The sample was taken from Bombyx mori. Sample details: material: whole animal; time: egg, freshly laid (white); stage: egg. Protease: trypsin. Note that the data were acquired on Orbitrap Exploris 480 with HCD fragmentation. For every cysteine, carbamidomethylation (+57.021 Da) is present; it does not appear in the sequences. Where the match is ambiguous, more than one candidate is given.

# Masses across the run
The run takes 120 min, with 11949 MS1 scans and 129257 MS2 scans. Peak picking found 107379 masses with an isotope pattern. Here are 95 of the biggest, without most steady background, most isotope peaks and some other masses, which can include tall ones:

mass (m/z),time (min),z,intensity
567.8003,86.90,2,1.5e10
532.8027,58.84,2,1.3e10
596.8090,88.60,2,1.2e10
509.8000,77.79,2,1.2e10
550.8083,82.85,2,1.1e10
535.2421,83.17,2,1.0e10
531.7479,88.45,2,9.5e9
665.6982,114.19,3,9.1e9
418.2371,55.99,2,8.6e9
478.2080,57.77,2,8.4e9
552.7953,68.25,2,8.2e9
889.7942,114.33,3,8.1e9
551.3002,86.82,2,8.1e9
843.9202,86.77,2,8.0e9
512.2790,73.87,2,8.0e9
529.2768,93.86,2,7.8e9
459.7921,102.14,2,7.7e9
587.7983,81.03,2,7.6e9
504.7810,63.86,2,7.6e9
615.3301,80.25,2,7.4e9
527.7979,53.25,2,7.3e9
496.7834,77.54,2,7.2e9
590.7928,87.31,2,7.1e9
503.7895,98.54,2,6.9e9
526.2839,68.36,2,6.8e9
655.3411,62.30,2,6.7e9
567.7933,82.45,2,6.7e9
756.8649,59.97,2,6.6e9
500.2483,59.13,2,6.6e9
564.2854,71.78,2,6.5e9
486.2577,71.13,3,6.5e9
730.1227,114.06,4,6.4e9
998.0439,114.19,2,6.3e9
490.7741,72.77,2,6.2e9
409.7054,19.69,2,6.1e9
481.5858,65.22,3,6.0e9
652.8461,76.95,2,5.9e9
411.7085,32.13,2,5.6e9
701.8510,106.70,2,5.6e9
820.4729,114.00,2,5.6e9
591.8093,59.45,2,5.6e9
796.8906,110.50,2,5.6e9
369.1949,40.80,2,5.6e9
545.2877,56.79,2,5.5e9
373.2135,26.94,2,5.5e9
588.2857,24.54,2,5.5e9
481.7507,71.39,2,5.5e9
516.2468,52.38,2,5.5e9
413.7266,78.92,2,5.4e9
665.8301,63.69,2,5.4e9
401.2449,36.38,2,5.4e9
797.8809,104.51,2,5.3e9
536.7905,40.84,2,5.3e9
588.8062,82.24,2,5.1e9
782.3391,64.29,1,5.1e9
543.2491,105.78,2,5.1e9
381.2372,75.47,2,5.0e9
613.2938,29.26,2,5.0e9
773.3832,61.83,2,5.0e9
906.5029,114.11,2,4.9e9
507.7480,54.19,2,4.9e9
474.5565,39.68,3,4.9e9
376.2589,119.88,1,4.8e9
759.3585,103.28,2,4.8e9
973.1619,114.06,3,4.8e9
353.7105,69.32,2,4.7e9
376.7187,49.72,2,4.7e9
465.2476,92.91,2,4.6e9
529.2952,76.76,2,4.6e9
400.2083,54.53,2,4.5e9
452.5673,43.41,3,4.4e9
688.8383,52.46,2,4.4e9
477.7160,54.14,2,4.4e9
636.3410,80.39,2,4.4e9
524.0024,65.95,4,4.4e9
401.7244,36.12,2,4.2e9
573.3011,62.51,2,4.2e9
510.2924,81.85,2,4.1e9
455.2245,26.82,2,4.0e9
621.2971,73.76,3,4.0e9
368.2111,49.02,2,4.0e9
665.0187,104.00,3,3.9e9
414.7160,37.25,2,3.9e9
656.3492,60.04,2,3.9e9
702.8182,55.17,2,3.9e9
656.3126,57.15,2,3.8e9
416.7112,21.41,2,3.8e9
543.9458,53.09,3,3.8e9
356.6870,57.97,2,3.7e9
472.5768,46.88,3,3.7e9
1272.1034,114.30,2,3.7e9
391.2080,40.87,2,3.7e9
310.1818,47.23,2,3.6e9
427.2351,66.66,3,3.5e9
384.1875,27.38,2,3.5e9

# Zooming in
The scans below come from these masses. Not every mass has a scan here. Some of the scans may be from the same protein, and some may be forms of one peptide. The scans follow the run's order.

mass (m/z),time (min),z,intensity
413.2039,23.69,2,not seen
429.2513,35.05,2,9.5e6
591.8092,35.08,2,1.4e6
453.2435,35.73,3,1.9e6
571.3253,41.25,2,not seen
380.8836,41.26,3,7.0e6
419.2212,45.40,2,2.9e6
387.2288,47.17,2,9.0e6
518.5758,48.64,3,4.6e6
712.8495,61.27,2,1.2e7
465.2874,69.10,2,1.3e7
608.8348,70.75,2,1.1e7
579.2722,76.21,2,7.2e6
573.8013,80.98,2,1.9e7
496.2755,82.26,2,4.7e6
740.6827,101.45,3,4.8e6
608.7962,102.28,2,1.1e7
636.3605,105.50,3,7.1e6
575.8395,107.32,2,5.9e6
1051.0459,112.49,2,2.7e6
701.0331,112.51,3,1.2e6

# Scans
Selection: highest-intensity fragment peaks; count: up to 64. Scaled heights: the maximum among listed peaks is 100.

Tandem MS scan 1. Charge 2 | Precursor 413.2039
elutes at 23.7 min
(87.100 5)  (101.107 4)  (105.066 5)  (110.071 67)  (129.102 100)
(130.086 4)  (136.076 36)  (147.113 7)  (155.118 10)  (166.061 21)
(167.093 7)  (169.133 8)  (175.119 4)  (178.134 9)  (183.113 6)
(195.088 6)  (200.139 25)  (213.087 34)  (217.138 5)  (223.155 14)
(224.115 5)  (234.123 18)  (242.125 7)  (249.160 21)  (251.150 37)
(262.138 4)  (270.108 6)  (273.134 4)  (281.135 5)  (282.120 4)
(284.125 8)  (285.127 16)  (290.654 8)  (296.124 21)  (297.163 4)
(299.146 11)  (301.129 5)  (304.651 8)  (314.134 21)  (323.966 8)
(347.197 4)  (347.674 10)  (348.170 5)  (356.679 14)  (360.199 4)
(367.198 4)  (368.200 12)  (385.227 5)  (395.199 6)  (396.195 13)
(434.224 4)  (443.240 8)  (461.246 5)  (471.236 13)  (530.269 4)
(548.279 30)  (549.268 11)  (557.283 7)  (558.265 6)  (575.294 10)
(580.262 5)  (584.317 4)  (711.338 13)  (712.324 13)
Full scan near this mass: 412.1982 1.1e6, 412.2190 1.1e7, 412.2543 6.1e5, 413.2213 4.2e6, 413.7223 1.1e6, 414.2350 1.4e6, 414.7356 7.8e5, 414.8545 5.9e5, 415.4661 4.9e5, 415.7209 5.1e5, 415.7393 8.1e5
Assignments:
mz,ion
147.11,y1 +K
434.22,y4 +TGE
712.32,y6 +YD
129.10,y1-H2O
130.09,y1-NH3
249.16,a2
101.11,imm K
136.08,imm Y
Top hit: IYDTGEK
Posterior probability: 90%
Competing matches: none
Source protein: 6-phosphofructo-2-kinase domain-containing protein (A0A8R2LXE0)

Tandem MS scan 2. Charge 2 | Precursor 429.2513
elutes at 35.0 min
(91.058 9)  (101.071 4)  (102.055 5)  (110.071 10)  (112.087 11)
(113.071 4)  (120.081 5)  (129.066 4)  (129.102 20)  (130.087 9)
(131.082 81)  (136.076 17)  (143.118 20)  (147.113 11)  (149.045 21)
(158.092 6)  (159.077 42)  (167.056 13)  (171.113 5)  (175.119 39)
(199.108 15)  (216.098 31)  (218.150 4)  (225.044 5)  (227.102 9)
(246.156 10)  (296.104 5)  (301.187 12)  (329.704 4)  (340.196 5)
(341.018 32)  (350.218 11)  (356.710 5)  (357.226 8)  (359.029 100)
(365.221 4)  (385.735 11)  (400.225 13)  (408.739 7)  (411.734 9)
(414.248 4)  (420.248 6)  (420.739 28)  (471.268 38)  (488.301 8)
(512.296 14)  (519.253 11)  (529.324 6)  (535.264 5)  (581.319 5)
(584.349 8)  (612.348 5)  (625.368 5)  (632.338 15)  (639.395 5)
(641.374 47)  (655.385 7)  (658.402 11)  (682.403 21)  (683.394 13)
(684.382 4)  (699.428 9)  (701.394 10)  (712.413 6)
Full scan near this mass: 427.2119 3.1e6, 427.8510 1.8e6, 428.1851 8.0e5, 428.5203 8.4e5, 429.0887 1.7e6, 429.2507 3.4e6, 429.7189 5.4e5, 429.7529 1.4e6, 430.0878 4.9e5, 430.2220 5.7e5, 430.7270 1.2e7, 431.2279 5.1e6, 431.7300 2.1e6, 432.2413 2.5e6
Assignments:
mz,ion
175.12,y1 +R
246.16,y2 +A
699.43,y6
350.22,y6++
385.74,y7++ +A
159.08,b2 +SA
414.25,b4 +VR
612.35,b6 +PT
158.09,y1-NH3
682.40,y6-NH3
131.08,a2
584.35,a6
420.25,prec-H2O++
420.74,prec-NH3++
112.09,imm R-NH3
Top hit: SAVRPTAR
Posterior probability: 60%
Competing matches: none
Source protein: OTU protein (otu, E9NX79), if the peptide is right

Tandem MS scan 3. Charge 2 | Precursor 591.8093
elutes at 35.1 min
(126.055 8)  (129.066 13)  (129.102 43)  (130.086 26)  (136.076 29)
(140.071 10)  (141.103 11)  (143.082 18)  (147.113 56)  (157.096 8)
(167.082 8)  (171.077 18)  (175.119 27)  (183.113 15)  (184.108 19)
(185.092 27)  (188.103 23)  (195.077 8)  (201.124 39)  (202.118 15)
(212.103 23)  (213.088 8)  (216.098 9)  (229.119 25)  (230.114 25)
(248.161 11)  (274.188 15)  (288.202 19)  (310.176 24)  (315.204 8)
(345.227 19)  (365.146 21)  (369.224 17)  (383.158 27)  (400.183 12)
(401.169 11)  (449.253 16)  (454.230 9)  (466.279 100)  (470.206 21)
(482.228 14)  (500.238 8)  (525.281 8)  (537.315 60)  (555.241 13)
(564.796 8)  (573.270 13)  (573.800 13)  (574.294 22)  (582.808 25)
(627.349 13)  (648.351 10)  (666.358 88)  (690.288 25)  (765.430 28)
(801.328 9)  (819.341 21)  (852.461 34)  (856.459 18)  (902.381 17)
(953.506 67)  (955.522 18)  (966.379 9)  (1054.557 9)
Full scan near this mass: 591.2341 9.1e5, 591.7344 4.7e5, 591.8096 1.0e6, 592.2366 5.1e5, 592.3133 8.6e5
Assignments:
mz,ion
175.12,y1 +R
369.22,y3 +PP
466.28,y4 +P
537.32,y5 +A
666.36,y6 +E
765.43,y7 +V
852.46,y8 +S
953.51,y9 +T
1054.56,y10 +T
230.11,b2 +QT
449.25,y4-NH3
648.35,y6-H2O
212.10,b2-H2O
213.09,b2-NH3
400.18,b4-H2O
401.17,b4-NH3
500.24,b5-NH3
202.12,a2
582.81,prec-H2O++
201.12,VE-CO internal
229.12,VE internal
Top hit: QTTSVEAPPPR
Posterior probability: 99%
Competing matches: none
Source protein: MARVEL domain-containing protein (A0A8R1WLP2)

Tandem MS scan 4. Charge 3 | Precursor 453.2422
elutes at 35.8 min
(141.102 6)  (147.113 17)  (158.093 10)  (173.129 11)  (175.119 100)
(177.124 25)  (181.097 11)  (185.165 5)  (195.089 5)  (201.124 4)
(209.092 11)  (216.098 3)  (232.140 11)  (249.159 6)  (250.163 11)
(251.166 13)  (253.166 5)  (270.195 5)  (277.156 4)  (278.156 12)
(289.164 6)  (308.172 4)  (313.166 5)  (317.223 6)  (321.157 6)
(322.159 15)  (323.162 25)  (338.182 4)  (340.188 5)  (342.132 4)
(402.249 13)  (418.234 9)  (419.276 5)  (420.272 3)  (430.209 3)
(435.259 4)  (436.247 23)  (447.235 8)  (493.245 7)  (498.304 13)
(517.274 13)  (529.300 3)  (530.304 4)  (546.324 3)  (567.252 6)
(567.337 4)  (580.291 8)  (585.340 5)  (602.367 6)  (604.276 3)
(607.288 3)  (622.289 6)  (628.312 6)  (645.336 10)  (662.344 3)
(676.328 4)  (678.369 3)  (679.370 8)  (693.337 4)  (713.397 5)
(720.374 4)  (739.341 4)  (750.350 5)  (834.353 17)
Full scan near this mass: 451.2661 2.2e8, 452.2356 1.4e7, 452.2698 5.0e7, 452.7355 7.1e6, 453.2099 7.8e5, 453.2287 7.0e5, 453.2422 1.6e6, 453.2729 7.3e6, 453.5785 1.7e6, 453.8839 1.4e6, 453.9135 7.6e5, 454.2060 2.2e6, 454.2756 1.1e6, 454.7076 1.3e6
Assignments:
mz,ion
175.12,y1 +R
289.16,y2 +N
402.25,y3 +L
517.27,y4 +D
645.34,y5 +Q
270.20,b2 +LR
498.30,b4 +VE
585.34,b5 +S
713.40,b6 +Q
158.09,y1-NH3
628.31,y5-NH3
253.17,b2-NH3
567.34,b5-H2O
679.37,prec++
Top hit: LRVESQQDLNR
Posterior probability: 90%
Competing matches: none
Source protein: Zinc finger ZPR1-type domain-containing protein (A0A8R2AJX5)

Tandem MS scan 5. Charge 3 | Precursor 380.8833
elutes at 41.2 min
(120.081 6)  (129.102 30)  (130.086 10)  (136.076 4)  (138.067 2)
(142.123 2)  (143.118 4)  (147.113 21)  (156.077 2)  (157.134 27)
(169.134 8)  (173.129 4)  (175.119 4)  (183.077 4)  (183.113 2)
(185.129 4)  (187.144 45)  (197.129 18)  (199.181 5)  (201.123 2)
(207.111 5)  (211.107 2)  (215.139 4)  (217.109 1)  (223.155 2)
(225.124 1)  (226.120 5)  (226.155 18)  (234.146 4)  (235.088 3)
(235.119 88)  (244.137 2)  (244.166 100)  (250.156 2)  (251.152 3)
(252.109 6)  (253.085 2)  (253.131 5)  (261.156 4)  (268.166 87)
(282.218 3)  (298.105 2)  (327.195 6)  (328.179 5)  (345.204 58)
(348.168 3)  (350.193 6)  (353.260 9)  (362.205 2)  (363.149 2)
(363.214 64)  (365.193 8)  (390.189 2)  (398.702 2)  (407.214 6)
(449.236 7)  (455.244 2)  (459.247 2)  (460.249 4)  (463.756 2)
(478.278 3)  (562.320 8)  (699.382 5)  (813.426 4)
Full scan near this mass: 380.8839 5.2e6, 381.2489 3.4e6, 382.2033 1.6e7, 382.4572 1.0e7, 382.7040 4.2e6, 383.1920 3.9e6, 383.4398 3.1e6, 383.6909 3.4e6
Assignments:
mz,ion
147.11,y1 +K
261.16,y2 +N
362.21,y3 +T
449.24,y4 +S
225.12,y4++
562.32,y5 +L
699.38,y6 +H
350.19,y6++
813.43,y7 +N
407.21,y7++
463.76,y8++ +I
215.14,b2 +TL
129.10,y1-H2O
130.09,y1-NH3
398.70,y7-NH3++
455.24,y8-NH3++
197.13,b2-H2O
187.14,a2
Top hit: TLINHLSTNK
Posterior probability: 99%
Competing matches: none
Source protein: Eukaryotic translation initiation factor 3 subunit E (eIF3-S6, Q2F5R8)

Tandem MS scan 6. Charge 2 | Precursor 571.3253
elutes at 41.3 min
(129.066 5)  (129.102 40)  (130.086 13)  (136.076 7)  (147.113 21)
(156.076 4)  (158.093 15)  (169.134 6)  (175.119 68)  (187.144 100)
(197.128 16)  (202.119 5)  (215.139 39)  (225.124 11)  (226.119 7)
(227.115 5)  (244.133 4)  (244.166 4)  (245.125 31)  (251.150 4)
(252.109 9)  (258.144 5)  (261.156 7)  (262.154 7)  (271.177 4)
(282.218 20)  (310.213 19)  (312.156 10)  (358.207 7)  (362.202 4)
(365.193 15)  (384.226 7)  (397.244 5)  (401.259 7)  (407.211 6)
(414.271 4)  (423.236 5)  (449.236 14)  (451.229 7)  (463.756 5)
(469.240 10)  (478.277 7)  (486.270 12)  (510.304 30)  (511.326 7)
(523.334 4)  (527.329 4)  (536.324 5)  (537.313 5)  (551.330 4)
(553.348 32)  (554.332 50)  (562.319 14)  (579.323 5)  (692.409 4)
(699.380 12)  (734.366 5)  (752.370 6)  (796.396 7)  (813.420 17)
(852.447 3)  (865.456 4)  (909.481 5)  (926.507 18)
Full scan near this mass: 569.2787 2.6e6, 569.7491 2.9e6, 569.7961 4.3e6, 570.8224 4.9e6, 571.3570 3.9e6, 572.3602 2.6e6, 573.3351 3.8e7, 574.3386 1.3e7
Assignments:
mz,ion
147.11,y1 +K
261.16,y2 +N
362.20,y3 +T
449.24,y4 +S
562.32,y5 +L
699.38,y6 +H
813.42,y7 +N
407.21,y7++
926.51,y8 +I
463.76,y8++
215.14,b2 +TL
579.32,b5 +INH
692.41,b6 +L
129.10,y1-H2O
130.09,y1-NH3
796.40,y7-NH3
909.48,y8-NH3
197.13,b2-H2O
310.21,b3-H2O
187.14,a2
551.33,a5
365.19,INH internal
478.28,LINH internal
Top hit: TLINHLSTNK with an M+1 precursor
Posterior probability: 99%
Competing matches: none
Source protein: Eukaryotic translation initiation factor 3 subunit E (eIF3-S6, Q2F5R8)

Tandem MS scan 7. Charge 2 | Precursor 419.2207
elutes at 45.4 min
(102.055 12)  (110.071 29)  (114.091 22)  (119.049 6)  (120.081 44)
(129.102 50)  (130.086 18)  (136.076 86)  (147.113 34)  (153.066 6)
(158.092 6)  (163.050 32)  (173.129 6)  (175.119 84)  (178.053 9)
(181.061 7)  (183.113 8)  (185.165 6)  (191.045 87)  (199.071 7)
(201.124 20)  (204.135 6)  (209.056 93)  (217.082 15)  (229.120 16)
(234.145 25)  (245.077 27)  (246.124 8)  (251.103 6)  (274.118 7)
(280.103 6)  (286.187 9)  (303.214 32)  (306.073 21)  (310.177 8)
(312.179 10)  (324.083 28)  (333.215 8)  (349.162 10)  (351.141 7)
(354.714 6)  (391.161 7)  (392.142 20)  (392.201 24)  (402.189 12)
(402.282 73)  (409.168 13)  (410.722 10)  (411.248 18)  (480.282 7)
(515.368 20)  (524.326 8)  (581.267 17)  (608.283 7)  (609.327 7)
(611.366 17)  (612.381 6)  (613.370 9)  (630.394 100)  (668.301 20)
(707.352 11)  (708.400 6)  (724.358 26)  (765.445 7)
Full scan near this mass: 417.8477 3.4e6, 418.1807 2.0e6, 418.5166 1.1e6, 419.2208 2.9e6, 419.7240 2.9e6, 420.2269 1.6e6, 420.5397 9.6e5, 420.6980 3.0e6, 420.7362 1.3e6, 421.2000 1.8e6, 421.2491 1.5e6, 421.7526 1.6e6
Assignments:
mz,ion
147.11,y1 +K
234.15,y2 +S
333.22,y3 +V
480.28,y4 +F
609.33,y5 +E
724.36,y6 +D
229.12,b2 +ID
129.10,y1-H2O
130.09,y1-NH3
201.12,a2
102.06,imm E
120.08,imm F
Top hit: IDEFVSK
Posterior probability: 90%
Competing matches: none
Source protein: Zinc finger ZPR1-type domain-containing protein (A0A8R2AJX5)

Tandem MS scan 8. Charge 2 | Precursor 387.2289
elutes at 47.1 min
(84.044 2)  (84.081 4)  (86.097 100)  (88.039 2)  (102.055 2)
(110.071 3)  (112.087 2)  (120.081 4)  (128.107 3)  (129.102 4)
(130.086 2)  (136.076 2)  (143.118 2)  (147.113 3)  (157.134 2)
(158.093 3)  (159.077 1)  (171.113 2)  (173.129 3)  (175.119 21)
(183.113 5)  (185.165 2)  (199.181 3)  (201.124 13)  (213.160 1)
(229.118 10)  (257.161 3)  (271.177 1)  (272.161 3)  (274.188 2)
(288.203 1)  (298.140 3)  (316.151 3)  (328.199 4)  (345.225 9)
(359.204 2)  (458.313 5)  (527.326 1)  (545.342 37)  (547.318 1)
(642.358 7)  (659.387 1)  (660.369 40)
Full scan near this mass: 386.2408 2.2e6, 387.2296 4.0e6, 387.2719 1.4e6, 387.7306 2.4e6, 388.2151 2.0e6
Assignments:
mz,ion
175.12,y1 +R
274.19,y2 +V
345.23,y3 +A
458.31,y4 +L
545.34,y5 +S
660.37,y6 +D
229.12,b2 +ID
316.15,b3 +S
158.09,y1-NH3
257.16,y2-NH3
328.20,y3-NH3
527.33,y5-H2O
642.36,y6-H2O
298.14,b3-H2O
201.12,a2
143.12,AV-CO internal
171.11,AV internal
272.16,SLA internal
86.10,imm L/I
88.04,imm D
112.09,imm R-NH3
Top hit: IDSLAVR
Posterior probability: 95%
Competing matches: none
Source protein: Eukaryotic translation initiation factor 3 subunit E (eIF3-S6, Q2F5R8)

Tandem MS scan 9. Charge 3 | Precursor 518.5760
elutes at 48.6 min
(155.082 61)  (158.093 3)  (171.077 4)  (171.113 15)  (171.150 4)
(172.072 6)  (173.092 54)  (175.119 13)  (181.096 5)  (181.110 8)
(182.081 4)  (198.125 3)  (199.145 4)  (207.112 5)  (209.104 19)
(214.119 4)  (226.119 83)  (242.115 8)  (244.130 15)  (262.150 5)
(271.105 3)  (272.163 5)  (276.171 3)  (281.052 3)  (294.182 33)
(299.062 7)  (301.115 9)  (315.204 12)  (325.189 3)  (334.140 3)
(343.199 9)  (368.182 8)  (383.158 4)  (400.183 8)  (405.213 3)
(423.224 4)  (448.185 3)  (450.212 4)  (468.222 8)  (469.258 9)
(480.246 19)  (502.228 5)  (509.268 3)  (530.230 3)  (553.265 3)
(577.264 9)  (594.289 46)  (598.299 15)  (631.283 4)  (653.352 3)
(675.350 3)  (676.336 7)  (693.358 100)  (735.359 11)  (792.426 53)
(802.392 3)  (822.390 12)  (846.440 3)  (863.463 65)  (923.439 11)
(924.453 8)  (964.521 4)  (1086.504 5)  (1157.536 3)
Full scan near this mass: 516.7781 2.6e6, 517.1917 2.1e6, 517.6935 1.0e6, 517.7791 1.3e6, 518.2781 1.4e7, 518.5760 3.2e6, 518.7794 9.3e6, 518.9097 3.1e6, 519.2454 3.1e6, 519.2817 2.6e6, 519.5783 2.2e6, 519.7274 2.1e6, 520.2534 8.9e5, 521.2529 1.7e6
Assignments:
mz,ion
175.12,y1 +R
469.26,y3 +FF
598.30,y4 +E
735.36,y5 +H
368.18,y5++
822.39,y6 +S
923.44,y7 +T
1086.50,y8 +Y
1157.54,y9 +A
209.10,b2 +HA
468.22,b5 +TSA
631.28,b6 +Y
158.09,y1-NH3
450.21,b5-H2O
181.11,a2
Top hit: HATSAYTSHEFFR
Posterior probability: 99%
Competing matches: none
Source protein: 6-phosphofructo-2-kinase domain-containing protein (A0A8R2LXE0)
Likely co-fragmented peptide: ATAVVNGEFK (2+, m/z 518.28): b2 173.09, b3 244.13, y2 294.18, b4 343.20, y3 423.22, y4 480.25, y5 594.29, y6 693.36, y7 792.43, y8 863.46

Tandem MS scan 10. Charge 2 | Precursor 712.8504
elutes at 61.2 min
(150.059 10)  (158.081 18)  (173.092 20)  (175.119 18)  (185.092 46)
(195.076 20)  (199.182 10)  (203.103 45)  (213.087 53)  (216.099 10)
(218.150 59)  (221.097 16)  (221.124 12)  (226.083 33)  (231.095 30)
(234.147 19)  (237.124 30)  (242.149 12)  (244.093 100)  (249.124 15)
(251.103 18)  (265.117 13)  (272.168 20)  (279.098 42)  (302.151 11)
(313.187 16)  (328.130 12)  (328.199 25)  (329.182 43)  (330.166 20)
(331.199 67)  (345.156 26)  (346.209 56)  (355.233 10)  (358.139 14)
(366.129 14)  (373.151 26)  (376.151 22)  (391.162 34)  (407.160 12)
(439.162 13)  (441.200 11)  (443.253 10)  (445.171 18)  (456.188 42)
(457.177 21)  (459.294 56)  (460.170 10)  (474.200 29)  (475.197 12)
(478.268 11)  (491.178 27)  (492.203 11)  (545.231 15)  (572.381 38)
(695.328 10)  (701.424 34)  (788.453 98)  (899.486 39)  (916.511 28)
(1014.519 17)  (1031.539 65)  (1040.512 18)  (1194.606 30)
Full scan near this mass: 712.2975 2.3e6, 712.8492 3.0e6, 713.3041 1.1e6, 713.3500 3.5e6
Assignments:
mz,ion
218.15,y2 +AK
346.21,y3 +Q
459.29,y4 +L
572.38,y5 +L
701.42,y6 +E
788.45,y7 +S
916.51,y8 +Q
1031.54,y9 +D
1194.61,y10 +Y
231.10,b2 +ET
328.20,y3-H2O
329.18,y3-NH3
899.49,y8-NH3
1014.52,y9-NH3
213.09,b2-H2O
376.15,b3-H2O
491.18,b4-H2O
203.10,a2
216.10,QS internal
237.12,TY-CO internal
242.15,LQ internal
244.09,DQ internal
251.10,YD-CO internal
265.12,TY internal
279.10,YD internal
313.19,LQA internal
330.17,SEL internal
355.23,LLQ internal
407.16,YDQ internal
443.25,SELL internal
460.17,DQSE internal
Top hit: ETYDQSELLQAK
Posterior probability: 99%
Competing matches: none
Source protein: Eukaryotic translation initiation factor 3 subunit E (eIF3-S6, Q2F5R8)

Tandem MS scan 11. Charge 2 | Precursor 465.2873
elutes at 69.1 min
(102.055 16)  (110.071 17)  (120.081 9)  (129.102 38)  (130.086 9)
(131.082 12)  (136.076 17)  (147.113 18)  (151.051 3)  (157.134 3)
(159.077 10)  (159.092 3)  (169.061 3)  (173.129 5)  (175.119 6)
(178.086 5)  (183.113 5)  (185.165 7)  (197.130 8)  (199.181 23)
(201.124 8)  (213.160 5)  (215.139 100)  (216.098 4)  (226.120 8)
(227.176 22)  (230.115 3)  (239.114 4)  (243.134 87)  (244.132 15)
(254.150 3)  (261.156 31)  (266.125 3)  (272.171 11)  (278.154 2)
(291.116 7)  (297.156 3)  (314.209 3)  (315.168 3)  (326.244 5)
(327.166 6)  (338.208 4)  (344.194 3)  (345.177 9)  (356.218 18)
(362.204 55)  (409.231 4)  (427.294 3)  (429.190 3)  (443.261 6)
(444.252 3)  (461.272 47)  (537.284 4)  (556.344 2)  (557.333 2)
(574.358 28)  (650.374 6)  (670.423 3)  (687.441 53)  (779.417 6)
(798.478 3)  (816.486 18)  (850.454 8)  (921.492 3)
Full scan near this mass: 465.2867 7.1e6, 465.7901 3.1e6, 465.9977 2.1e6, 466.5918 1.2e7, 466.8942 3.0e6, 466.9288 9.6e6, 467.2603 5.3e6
Assignments:
mz,ion
147.11,y1 +K
261.16,y2 +N
362.20,y3 +T
461.27,y4 +V
574.36,y5 +I
687.44,y6 +L
816.49,y7 +E
243.13,b2 +LE
356.22,b3 +L
129.10,y1-H2O
130.09,y1-NH3
244.13,y2-NH3
344.19,y3-H2O
345.18,y3-NH3
443.26,y4-H2O
556.34,y5-H2O
557.33,y5-NH3
798.48,y7-H2O
338.21,b3-H2O
215.14,a2
173.13,VT-CO internal
183.11,VT-H2O internal
185.17,IV-CO internal
199.18,LI-CO internal
201.12,VT internal
213.16,IV internal
216.10,TN internal
227.18,LI internal
297.16,VTN-H2O internal
314.21,IVT internal
315.17,VTN internal
326.24,LIV internal
427.29,LIVT internal
102.06,imm E
Top hit: LELIVTNK
Posterior probability: 99%
Competing matches: none
Source protein: Peptidase S1 domain-containing protein (A0A8R2LW95)
Likely co-fragmented peptide: SAILSAAELQHPR (3+, m/z 464.93): b2 159.08, y1 175.12, y2 272.17, y3 409.23, y5 650.37, y6 779.42, y7 850.45, y8 921.49

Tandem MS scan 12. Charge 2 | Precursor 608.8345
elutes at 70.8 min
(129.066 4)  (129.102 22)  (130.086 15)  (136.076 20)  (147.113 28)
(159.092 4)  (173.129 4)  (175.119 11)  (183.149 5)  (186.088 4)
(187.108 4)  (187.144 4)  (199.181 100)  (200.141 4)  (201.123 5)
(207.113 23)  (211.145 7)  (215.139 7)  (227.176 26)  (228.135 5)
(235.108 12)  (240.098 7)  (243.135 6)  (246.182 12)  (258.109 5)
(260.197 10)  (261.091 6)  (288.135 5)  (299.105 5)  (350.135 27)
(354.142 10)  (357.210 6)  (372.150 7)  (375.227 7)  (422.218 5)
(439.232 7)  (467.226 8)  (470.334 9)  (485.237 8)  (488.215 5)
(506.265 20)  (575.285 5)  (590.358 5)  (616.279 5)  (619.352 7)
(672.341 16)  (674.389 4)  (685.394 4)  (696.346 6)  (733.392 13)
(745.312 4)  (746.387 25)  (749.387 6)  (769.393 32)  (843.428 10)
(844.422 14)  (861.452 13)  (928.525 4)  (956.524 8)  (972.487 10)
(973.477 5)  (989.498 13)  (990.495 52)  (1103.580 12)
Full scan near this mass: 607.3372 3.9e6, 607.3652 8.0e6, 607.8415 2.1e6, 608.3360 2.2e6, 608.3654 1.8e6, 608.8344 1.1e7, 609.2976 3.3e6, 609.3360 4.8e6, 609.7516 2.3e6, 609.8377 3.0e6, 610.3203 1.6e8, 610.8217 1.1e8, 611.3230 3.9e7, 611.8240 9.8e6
Assignments:
mz,ion
147.11,y1 +K
246.18,y2 +V
375.23,y3 +E
506.27,y4 +M
619.35,y5 +I
733.39,y6 +N
861.45,y7 +Q
990.50,y8 +E
1103.58,y9 +I
227.18,b2 +II
129.10,y1-H2O
130.09,y1-NH3
357.21,y3-H2O
844.42,y7-NH3
972.49,y8-H2O
973.48,y8-NH3
199.18,a2
200.14,NI-CO internal
215.14,IE-CO internal
228.14,NI internal
240.10,EQ-H2O internal
243.14,IE internal
258.11,EQ internal
261.09,ME internal
354.14,EQN-H2O internal
372.15,EQN internal
485.24,IEQN internal
488.22,NIME internal
Top hit: IIEQNIMEVK
Posterior probability: 99%
Competing matches: none
Source protein: 6-phosphofructo-2-kinase domain-containing protein (A0A8R2LXE0)
Likely co-fragmented peptide: SFDVPPPAMEK (2+, m/z 609.30): b2 235.11, b3 350.14, y5 575.29, y6 672.34, y7 769.39

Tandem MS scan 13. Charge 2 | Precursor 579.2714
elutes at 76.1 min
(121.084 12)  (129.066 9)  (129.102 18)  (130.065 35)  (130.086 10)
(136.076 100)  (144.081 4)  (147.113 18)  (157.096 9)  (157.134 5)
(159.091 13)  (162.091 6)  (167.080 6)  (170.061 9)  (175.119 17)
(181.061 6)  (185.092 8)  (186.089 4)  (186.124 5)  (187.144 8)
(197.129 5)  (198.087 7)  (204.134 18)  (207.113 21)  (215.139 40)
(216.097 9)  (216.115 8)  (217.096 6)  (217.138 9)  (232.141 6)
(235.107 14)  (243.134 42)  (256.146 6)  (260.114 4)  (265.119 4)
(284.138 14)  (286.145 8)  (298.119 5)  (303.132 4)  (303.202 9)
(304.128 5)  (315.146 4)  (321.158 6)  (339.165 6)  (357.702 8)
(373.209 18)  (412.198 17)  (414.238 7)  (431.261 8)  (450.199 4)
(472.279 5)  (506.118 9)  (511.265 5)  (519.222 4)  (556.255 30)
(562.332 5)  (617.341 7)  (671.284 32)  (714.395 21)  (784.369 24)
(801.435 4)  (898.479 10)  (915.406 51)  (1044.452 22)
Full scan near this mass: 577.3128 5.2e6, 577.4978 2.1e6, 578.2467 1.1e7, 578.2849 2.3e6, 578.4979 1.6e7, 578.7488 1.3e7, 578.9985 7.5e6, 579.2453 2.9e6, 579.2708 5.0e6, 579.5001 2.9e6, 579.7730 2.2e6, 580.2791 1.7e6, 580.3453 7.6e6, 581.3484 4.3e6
Assignments:
mz,ion
175.12,y1 +R
556.26,y4 +SMY
671.28,y5 +D
784.37,y6 +I
915.41,y7 +M
1044.45,y8 +E
243.13,b2 +IE
321.16,y2-NH3
215.14,a2
136.08,imm Y
Top hit: IEMIDSMYR
Posterior probability: 99%
Competing matches: none
Source protein: Eukaryotic translation initiation factor 3 subunit E (eIF3-S6, Q2F5R8)

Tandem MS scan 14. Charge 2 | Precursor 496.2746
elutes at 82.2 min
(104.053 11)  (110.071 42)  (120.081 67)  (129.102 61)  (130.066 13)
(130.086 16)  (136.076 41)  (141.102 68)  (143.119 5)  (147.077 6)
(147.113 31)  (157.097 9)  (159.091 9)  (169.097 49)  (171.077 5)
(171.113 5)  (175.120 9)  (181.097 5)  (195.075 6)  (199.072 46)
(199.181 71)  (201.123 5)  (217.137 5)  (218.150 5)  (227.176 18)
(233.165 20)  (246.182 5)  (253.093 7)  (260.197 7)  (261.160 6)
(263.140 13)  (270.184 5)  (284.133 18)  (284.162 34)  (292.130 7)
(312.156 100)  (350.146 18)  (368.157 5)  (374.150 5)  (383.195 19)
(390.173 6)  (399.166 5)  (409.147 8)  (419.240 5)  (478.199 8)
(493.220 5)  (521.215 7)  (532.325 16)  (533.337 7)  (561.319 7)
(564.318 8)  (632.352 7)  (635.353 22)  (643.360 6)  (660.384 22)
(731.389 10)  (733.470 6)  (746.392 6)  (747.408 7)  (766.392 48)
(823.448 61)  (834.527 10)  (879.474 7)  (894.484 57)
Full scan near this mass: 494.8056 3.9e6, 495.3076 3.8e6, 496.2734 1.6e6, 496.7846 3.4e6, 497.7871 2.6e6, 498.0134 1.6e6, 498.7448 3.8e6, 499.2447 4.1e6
Assignments:
mz,ion
147.11,y1 +K
218.15,y2 +A
731.39,y7
261.16,b2 +FL
129.10,y1-H2O
130.09,y1-NH3
201.12,y2-NH3
233.17,a2
120.08,imm F
Top hit: FLDVALDAK
Posterior probability: 90%
Competing matches: none
Source protein: Alpha-N-acetylglucosaminidase (A0A8R2HRE7)

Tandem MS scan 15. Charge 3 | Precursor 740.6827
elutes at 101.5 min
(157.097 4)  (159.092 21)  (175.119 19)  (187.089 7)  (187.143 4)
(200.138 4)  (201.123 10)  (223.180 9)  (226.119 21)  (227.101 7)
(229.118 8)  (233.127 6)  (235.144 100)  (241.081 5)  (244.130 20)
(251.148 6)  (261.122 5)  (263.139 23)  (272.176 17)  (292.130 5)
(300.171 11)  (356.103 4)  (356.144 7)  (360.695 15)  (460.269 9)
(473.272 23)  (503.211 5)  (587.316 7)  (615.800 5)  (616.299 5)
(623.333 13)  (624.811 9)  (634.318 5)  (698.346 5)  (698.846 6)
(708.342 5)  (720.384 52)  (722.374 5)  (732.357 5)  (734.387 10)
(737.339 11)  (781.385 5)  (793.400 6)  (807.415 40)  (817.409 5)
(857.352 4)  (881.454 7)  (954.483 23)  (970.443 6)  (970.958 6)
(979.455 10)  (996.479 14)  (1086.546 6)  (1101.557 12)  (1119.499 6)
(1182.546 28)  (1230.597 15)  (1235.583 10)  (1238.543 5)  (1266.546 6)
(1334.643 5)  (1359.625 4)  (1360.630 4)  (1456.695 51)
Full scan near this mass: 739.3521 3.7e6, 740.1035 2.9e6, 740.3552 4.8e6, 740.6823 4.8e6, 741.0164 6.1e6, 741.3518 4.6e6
Assignments:
mz,ion
175.12,y1 +R
460.27,y3 +VW
623.33,y4 +Y
720.38,y5 +P
360.70,y5++
807.42,y6 +S
954.48,y7 +F
1101.56,y8 +F
1230.60,y9 +E
615.80,y9++
1359.63,y10 +E
1456.70,y11 +P
979.46,y15++
263.14,b2 +YV
1119.50,b9
1266.55,b10 +F
970.44,y15-H2O++
503.21,b4-H2O
235.14,a2
201.12,VE-CO internal
227.10,PE internal
229.12,VE internal
233.13,PY-CO internal
244.13,DK internal
261.12,PY internal
356.14,PEE internal
159.09,imm W
616.30,y9++ M+1
1360.63,y10 M+1
Top hit: YVEEDKPEEFFSPYVWR
Posterior probability: 99%
Competing matches: none
Source protein: Dymeclin (A0A8R1WLK8)

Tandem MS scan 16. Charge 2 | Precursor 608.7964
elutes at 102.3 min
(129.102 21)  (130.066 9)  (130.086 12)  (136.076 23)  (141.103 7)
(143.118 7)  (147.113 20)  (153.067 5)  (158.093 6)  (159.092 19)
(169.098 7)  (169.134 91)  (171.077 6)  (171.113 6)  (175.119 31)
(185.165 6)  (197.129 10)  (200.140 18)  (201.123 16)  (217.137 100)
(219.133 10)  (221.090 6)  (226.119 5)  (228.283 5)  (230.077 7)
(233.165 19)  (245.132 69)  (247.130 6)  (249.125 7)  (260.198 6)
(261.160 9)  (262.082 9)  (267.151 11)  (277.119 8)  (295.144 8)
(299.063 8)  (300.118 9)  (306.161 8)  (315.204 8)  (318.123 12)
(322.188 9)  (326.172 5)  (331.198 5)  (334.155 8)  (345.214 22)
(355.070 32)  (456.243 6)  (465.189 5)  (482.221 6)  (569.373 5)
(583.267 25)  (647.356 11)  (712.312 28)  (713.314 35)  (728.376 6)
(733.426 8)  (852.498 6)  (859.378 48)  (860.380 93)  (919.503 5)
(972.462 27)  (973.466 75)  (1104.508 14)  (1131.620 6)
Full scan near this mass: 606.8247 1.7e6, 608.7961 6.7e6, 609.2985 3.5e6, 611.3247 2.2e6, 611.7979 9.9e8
Assignments:
mz,ion
175.12,y1 +R
482.22,y3 +FC
583.27,y4 +T
712.31,y5 +E
859.38,y6 +F
972.46,y7 +I
245.13,b2 +LM
158.09,y1-NH3
318.12,y2-NH3
465.19,y3-NH3
217.14,a2
Top hit: LMIFETFCR
Posterior probability: 99%
Competing matches: none
Source protein: Eukaryotic translation initiation factor 3 subunit E (eIF3-S6, Q2F5R8)

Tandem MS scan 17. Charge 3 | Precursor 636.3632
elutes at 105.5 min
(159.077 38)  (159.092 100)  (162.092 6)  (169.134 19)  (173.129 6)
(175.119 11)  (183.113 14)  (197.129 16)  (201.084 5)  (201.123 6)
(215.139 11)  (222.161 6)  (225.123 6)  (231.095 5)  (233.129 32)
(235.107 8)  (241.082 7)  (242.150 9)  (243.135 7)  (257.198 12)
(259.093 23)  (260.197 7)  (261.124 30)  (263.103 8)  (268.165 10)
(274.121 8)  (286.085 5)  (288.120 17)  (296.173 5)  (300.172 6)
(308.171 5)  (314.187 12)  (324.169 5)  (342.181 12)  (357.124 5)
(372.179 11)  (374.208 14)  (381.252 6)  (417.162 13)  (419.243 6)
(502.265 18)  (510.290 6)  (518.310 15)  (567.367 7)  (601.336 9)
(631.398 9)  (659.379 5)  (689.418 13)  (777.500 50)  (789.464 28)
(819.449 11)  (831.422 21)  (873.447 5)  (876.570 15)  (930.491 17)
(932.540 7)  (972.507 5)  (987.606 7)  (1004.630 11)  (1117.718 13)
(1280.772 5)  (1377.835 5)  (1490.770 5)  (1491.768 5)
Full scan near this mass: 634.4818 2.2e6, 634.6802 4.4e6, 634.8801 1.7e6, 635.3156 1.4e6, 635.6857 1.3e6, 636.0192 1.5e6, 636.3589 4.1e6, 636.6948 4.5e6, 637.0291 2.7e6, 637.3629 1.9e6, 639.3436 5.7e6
Assignments:
mz,ion
260.20,y2 +IK
567.37,y5 +HAV
777.50,y7 +PL
876.57,y8 +V
1004.63,y9 +Q
1117.72,y10 +L
1280.77,y11 +Y
1377.84,y12 +P
689.42,y12++
159.08,b2 +SA
288.12,b3 +E
417.16,b4 +E
987.61,y9-NH3
308.17,HAV internal
372.18,EEL internal
374.21,LPY internal
419.24,PLHA internal
502.27,PYLQ internal
518.31,PLHAV internal
601.34,PYLQV internal
631.40,PLHAVI internal
Top hit: SAEELPYLQVPLHAVIK
Posterior probability: 90%
Competing matches: none
Source protein: 6-phosphofructo-2-kinase domain-containing protein (A0A8R2LXE0)

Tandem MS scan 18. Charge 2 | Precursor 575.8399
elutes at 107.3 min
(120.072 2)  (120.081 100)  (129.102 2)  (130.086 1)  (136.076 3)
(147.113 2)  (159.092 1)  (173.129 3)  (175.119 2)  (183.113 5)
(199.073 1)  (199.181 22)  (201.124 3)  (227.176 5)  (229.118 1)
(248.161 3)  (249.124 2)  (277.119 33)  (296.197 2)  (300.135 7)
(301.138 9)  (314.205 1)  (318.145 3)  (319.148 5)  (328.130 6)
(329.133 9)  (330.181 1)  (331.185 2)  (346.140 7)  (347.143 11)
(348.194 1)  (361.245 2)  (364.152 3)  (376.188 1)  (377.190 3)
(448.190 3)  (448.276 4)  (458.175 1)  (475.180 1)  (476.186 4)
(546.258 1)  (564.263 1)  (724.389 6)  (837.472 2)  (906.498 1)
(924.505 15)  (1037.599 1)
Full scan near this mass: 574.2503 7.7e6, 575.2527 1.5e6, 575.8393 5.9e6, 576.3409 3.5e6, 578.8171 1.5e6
Assignments:
mz,ion
147.11,y1 +K
248.16,y2 +T
361.25,y3 +L
448.28,y4 +S
724.39,y6 +FE
837.47,y7 +L
924.51,y8 +S
227.18,b2 +LI
314.21,b3 +S
129.10,y1-H2O
130.09,y1-NH3
906.50,y8-H2O
296.20,b3-H2O
199.18,a2
173.13,IS-CO internal
183.11,IS-H2O internal
201.12,IS internal
249.12,FE-CO internal
277.12,FE internal
330.18,SLF-H2O internal
346.14,FES-H2O internal
348.19,SLF internal
364.15,FES internal
120.08,imm F
Top hit: LISLFESLTK
Posterior probability: 99%
Competing matches: none
Source protein: Dymeclin (A0A8R1WLK8)

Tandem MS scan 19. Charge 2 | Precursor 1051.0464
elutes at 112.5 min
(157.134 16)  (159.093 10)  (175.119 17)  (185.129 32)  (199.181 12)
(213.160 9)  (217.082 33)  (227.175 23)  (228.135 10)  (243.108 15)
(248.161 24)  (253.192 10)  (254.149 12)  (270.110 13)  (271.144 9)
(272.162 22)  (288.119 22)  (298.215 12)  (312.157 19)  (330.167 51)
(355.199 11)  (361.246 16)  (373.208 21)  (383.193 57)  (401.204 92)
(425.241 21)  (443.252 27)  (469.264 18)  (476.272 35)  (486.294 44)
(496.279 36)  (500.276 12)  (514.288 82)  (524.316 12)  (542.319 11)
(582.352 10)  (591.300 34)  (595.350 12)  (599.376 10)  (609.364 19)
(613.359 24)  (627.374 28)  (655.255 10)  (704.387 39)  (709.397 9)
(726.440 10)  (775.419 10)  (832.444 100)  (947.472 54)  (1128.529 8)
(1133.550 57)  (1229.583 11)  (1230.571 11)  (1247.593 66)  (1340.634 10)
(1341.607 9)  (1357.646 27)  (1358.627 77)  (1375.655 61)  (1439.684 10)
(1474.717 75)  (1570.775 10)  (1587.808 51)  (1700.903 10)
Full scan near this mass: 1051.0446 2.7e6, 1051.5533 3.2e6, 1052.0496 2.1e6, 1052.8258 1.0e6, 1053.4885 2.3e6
Assignments:
mz,ion
248.16,y2 +TK
361.25,y3 +L
476.27,y4 +D
591.30,y5 +D
704.39,y6 +L
775.42,y7 +A
832.44,y8 +G
947.47,y9 +D
1133.55,y10 +W
1247.59,y11 +N
1375.66,y12 +Q
1474.72,y13 +V
1587.81,y14 +L
1700.90,y15 +I
185.13,b2 +LA
272.16,b3 +S
401.20,b4 +E
514.29,b5 +I
627.37,b6 +L
726.44,b7 +V
1229.58,y11-H2O
1230.57,y11-NH3
1357.65,y12-H2O
1358.63,y12-NH3
1570.78,y14-NH3
254.15,b3-H2O
383.19,b4-H2O
496.28,b5-H2O
609.36,b6-H2O
157.13,a2
373.21,a4
486.29,a5
599.38,a6
199.18,IL-CO internal
213.16,LV internal
217.08,SE internal
227.18,IL internal
228.14,VQ internal
243.11,QN internal
270.11,ASE-H2O internal
288.12,ASE internal
312.16,SEI-H2O internal
330.17,SEI internal
443.25,SEIL internal
159.09,imm W
Top hit: LASEILVQNWDGALDDLTK
Posterior probability: 99%
Competing matches: none
Source protein: Eukaryotic translation initiation factor 3 subunit E (eIF3-S6, Q2F5R8)

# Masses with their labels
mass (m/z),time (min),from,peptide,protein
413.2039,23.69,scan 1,IYDTGEK,6-phosphofructo-2-kinase domain-containing protein (A0A8R2LXE0)
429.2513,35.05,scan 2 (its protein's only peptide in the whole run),SAVRPTAR (uncertain),"otu, if the peptide is right (rests on one peptide)"
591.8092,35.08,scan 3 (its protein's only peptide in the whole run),QTTSVEAPPPR,MARVEL domain-containing protein (A0A8R1WLP2) (rests on one peptide)
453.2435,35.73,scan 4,LRVESQQDLNR,Zinc finger ZPR1-type domain-containing protein (A0A8R2AJX5)
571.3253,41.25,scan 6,TLINHLSTNK with an M+1 precursor,eIF3-S6
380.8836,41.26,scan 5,TLINHLSTNK,eIF3-S6
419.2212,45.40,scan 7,IDEFVSK,Zinc finger ZPR1-type domain-containing protein (A0A8R2AJX5)
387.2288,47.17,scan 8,IDSLAVR,eIF3-S6
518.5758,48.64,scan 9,HATSAYTSHEFFR,6-phosphofructo-2-kinase domain-containing protein (A0A8R2LXE0)
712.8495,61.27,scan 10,ETYDQSELLQAK,eIF3-S6
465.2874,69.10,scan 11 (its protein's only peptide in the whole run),LELIVTNK,Peptidase S1 domain-containing protein (A0A8R2LW95) (rests on one peptide)
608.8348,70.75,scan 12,IIEQNIMEVK,6-phosphofructo-2-kinase domain-containing protein (A0A8R2LXE0)
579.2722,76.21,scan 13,IEMIDSMYR,eIF3-S6
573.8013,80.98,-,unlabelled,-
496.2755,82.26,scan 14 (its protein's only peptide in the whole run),FLDVALDAK,Alpha-N-acetylglucosaminidase (A0A8R2HRE7) (rests on one peptide)
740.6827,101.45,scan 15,YVEEDKPEEFFSPYVWR,Dymeclin (A0A8R1WLK8)
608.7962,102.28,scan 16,LMIFETFCR,eIF3-S6
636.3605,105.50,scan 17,SAEELPYLQVPLHAVIK,6-phosphofructo-2-kinase domain-containing protein (A0A8R2LXE0)
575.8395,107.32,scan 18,LISLFESLTK,Dymeclin (A0A8R1WLK8)
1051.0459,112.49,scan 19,LASEILVQNWDGALDDLTK,eIF3-S6
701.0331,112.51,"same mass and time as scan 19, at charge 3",LASEILVQNWDGALDDLTK,eIF3-S6

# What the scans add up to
- Scans 1, 9, 12 and 17: 4 peptides of 6-phosphofructo-2-kinase domain-containing protein (A0A8R2LXE0). These scans cover residues 109-121, 192-201, 247-253 and 435-451 of its 518 residues.
- Scans 4 and 7: 2 peptides of Zinc finger ZPR1-type domain-containing protein (A0A8R2AJX5). These scans cover residues 83-93 and 153-159 of its 454 residues.
- Scans 5, 6, 8, 10, 13, 16 and 19: 6 peptides of Eukaryotic translation initiation factor 3 subunit E (eIF3-S6, Q2F5R8). These scans cover residues 32-43, 115-124, 130-138, 178-196, 343-351 and 413-419 of its 445 residues.
- Scans 15 and 18: 2 peptides of Dymeclin (A0A8R1WLK8). These scans cover residues 530-539 and 677-693 of its 717 residues.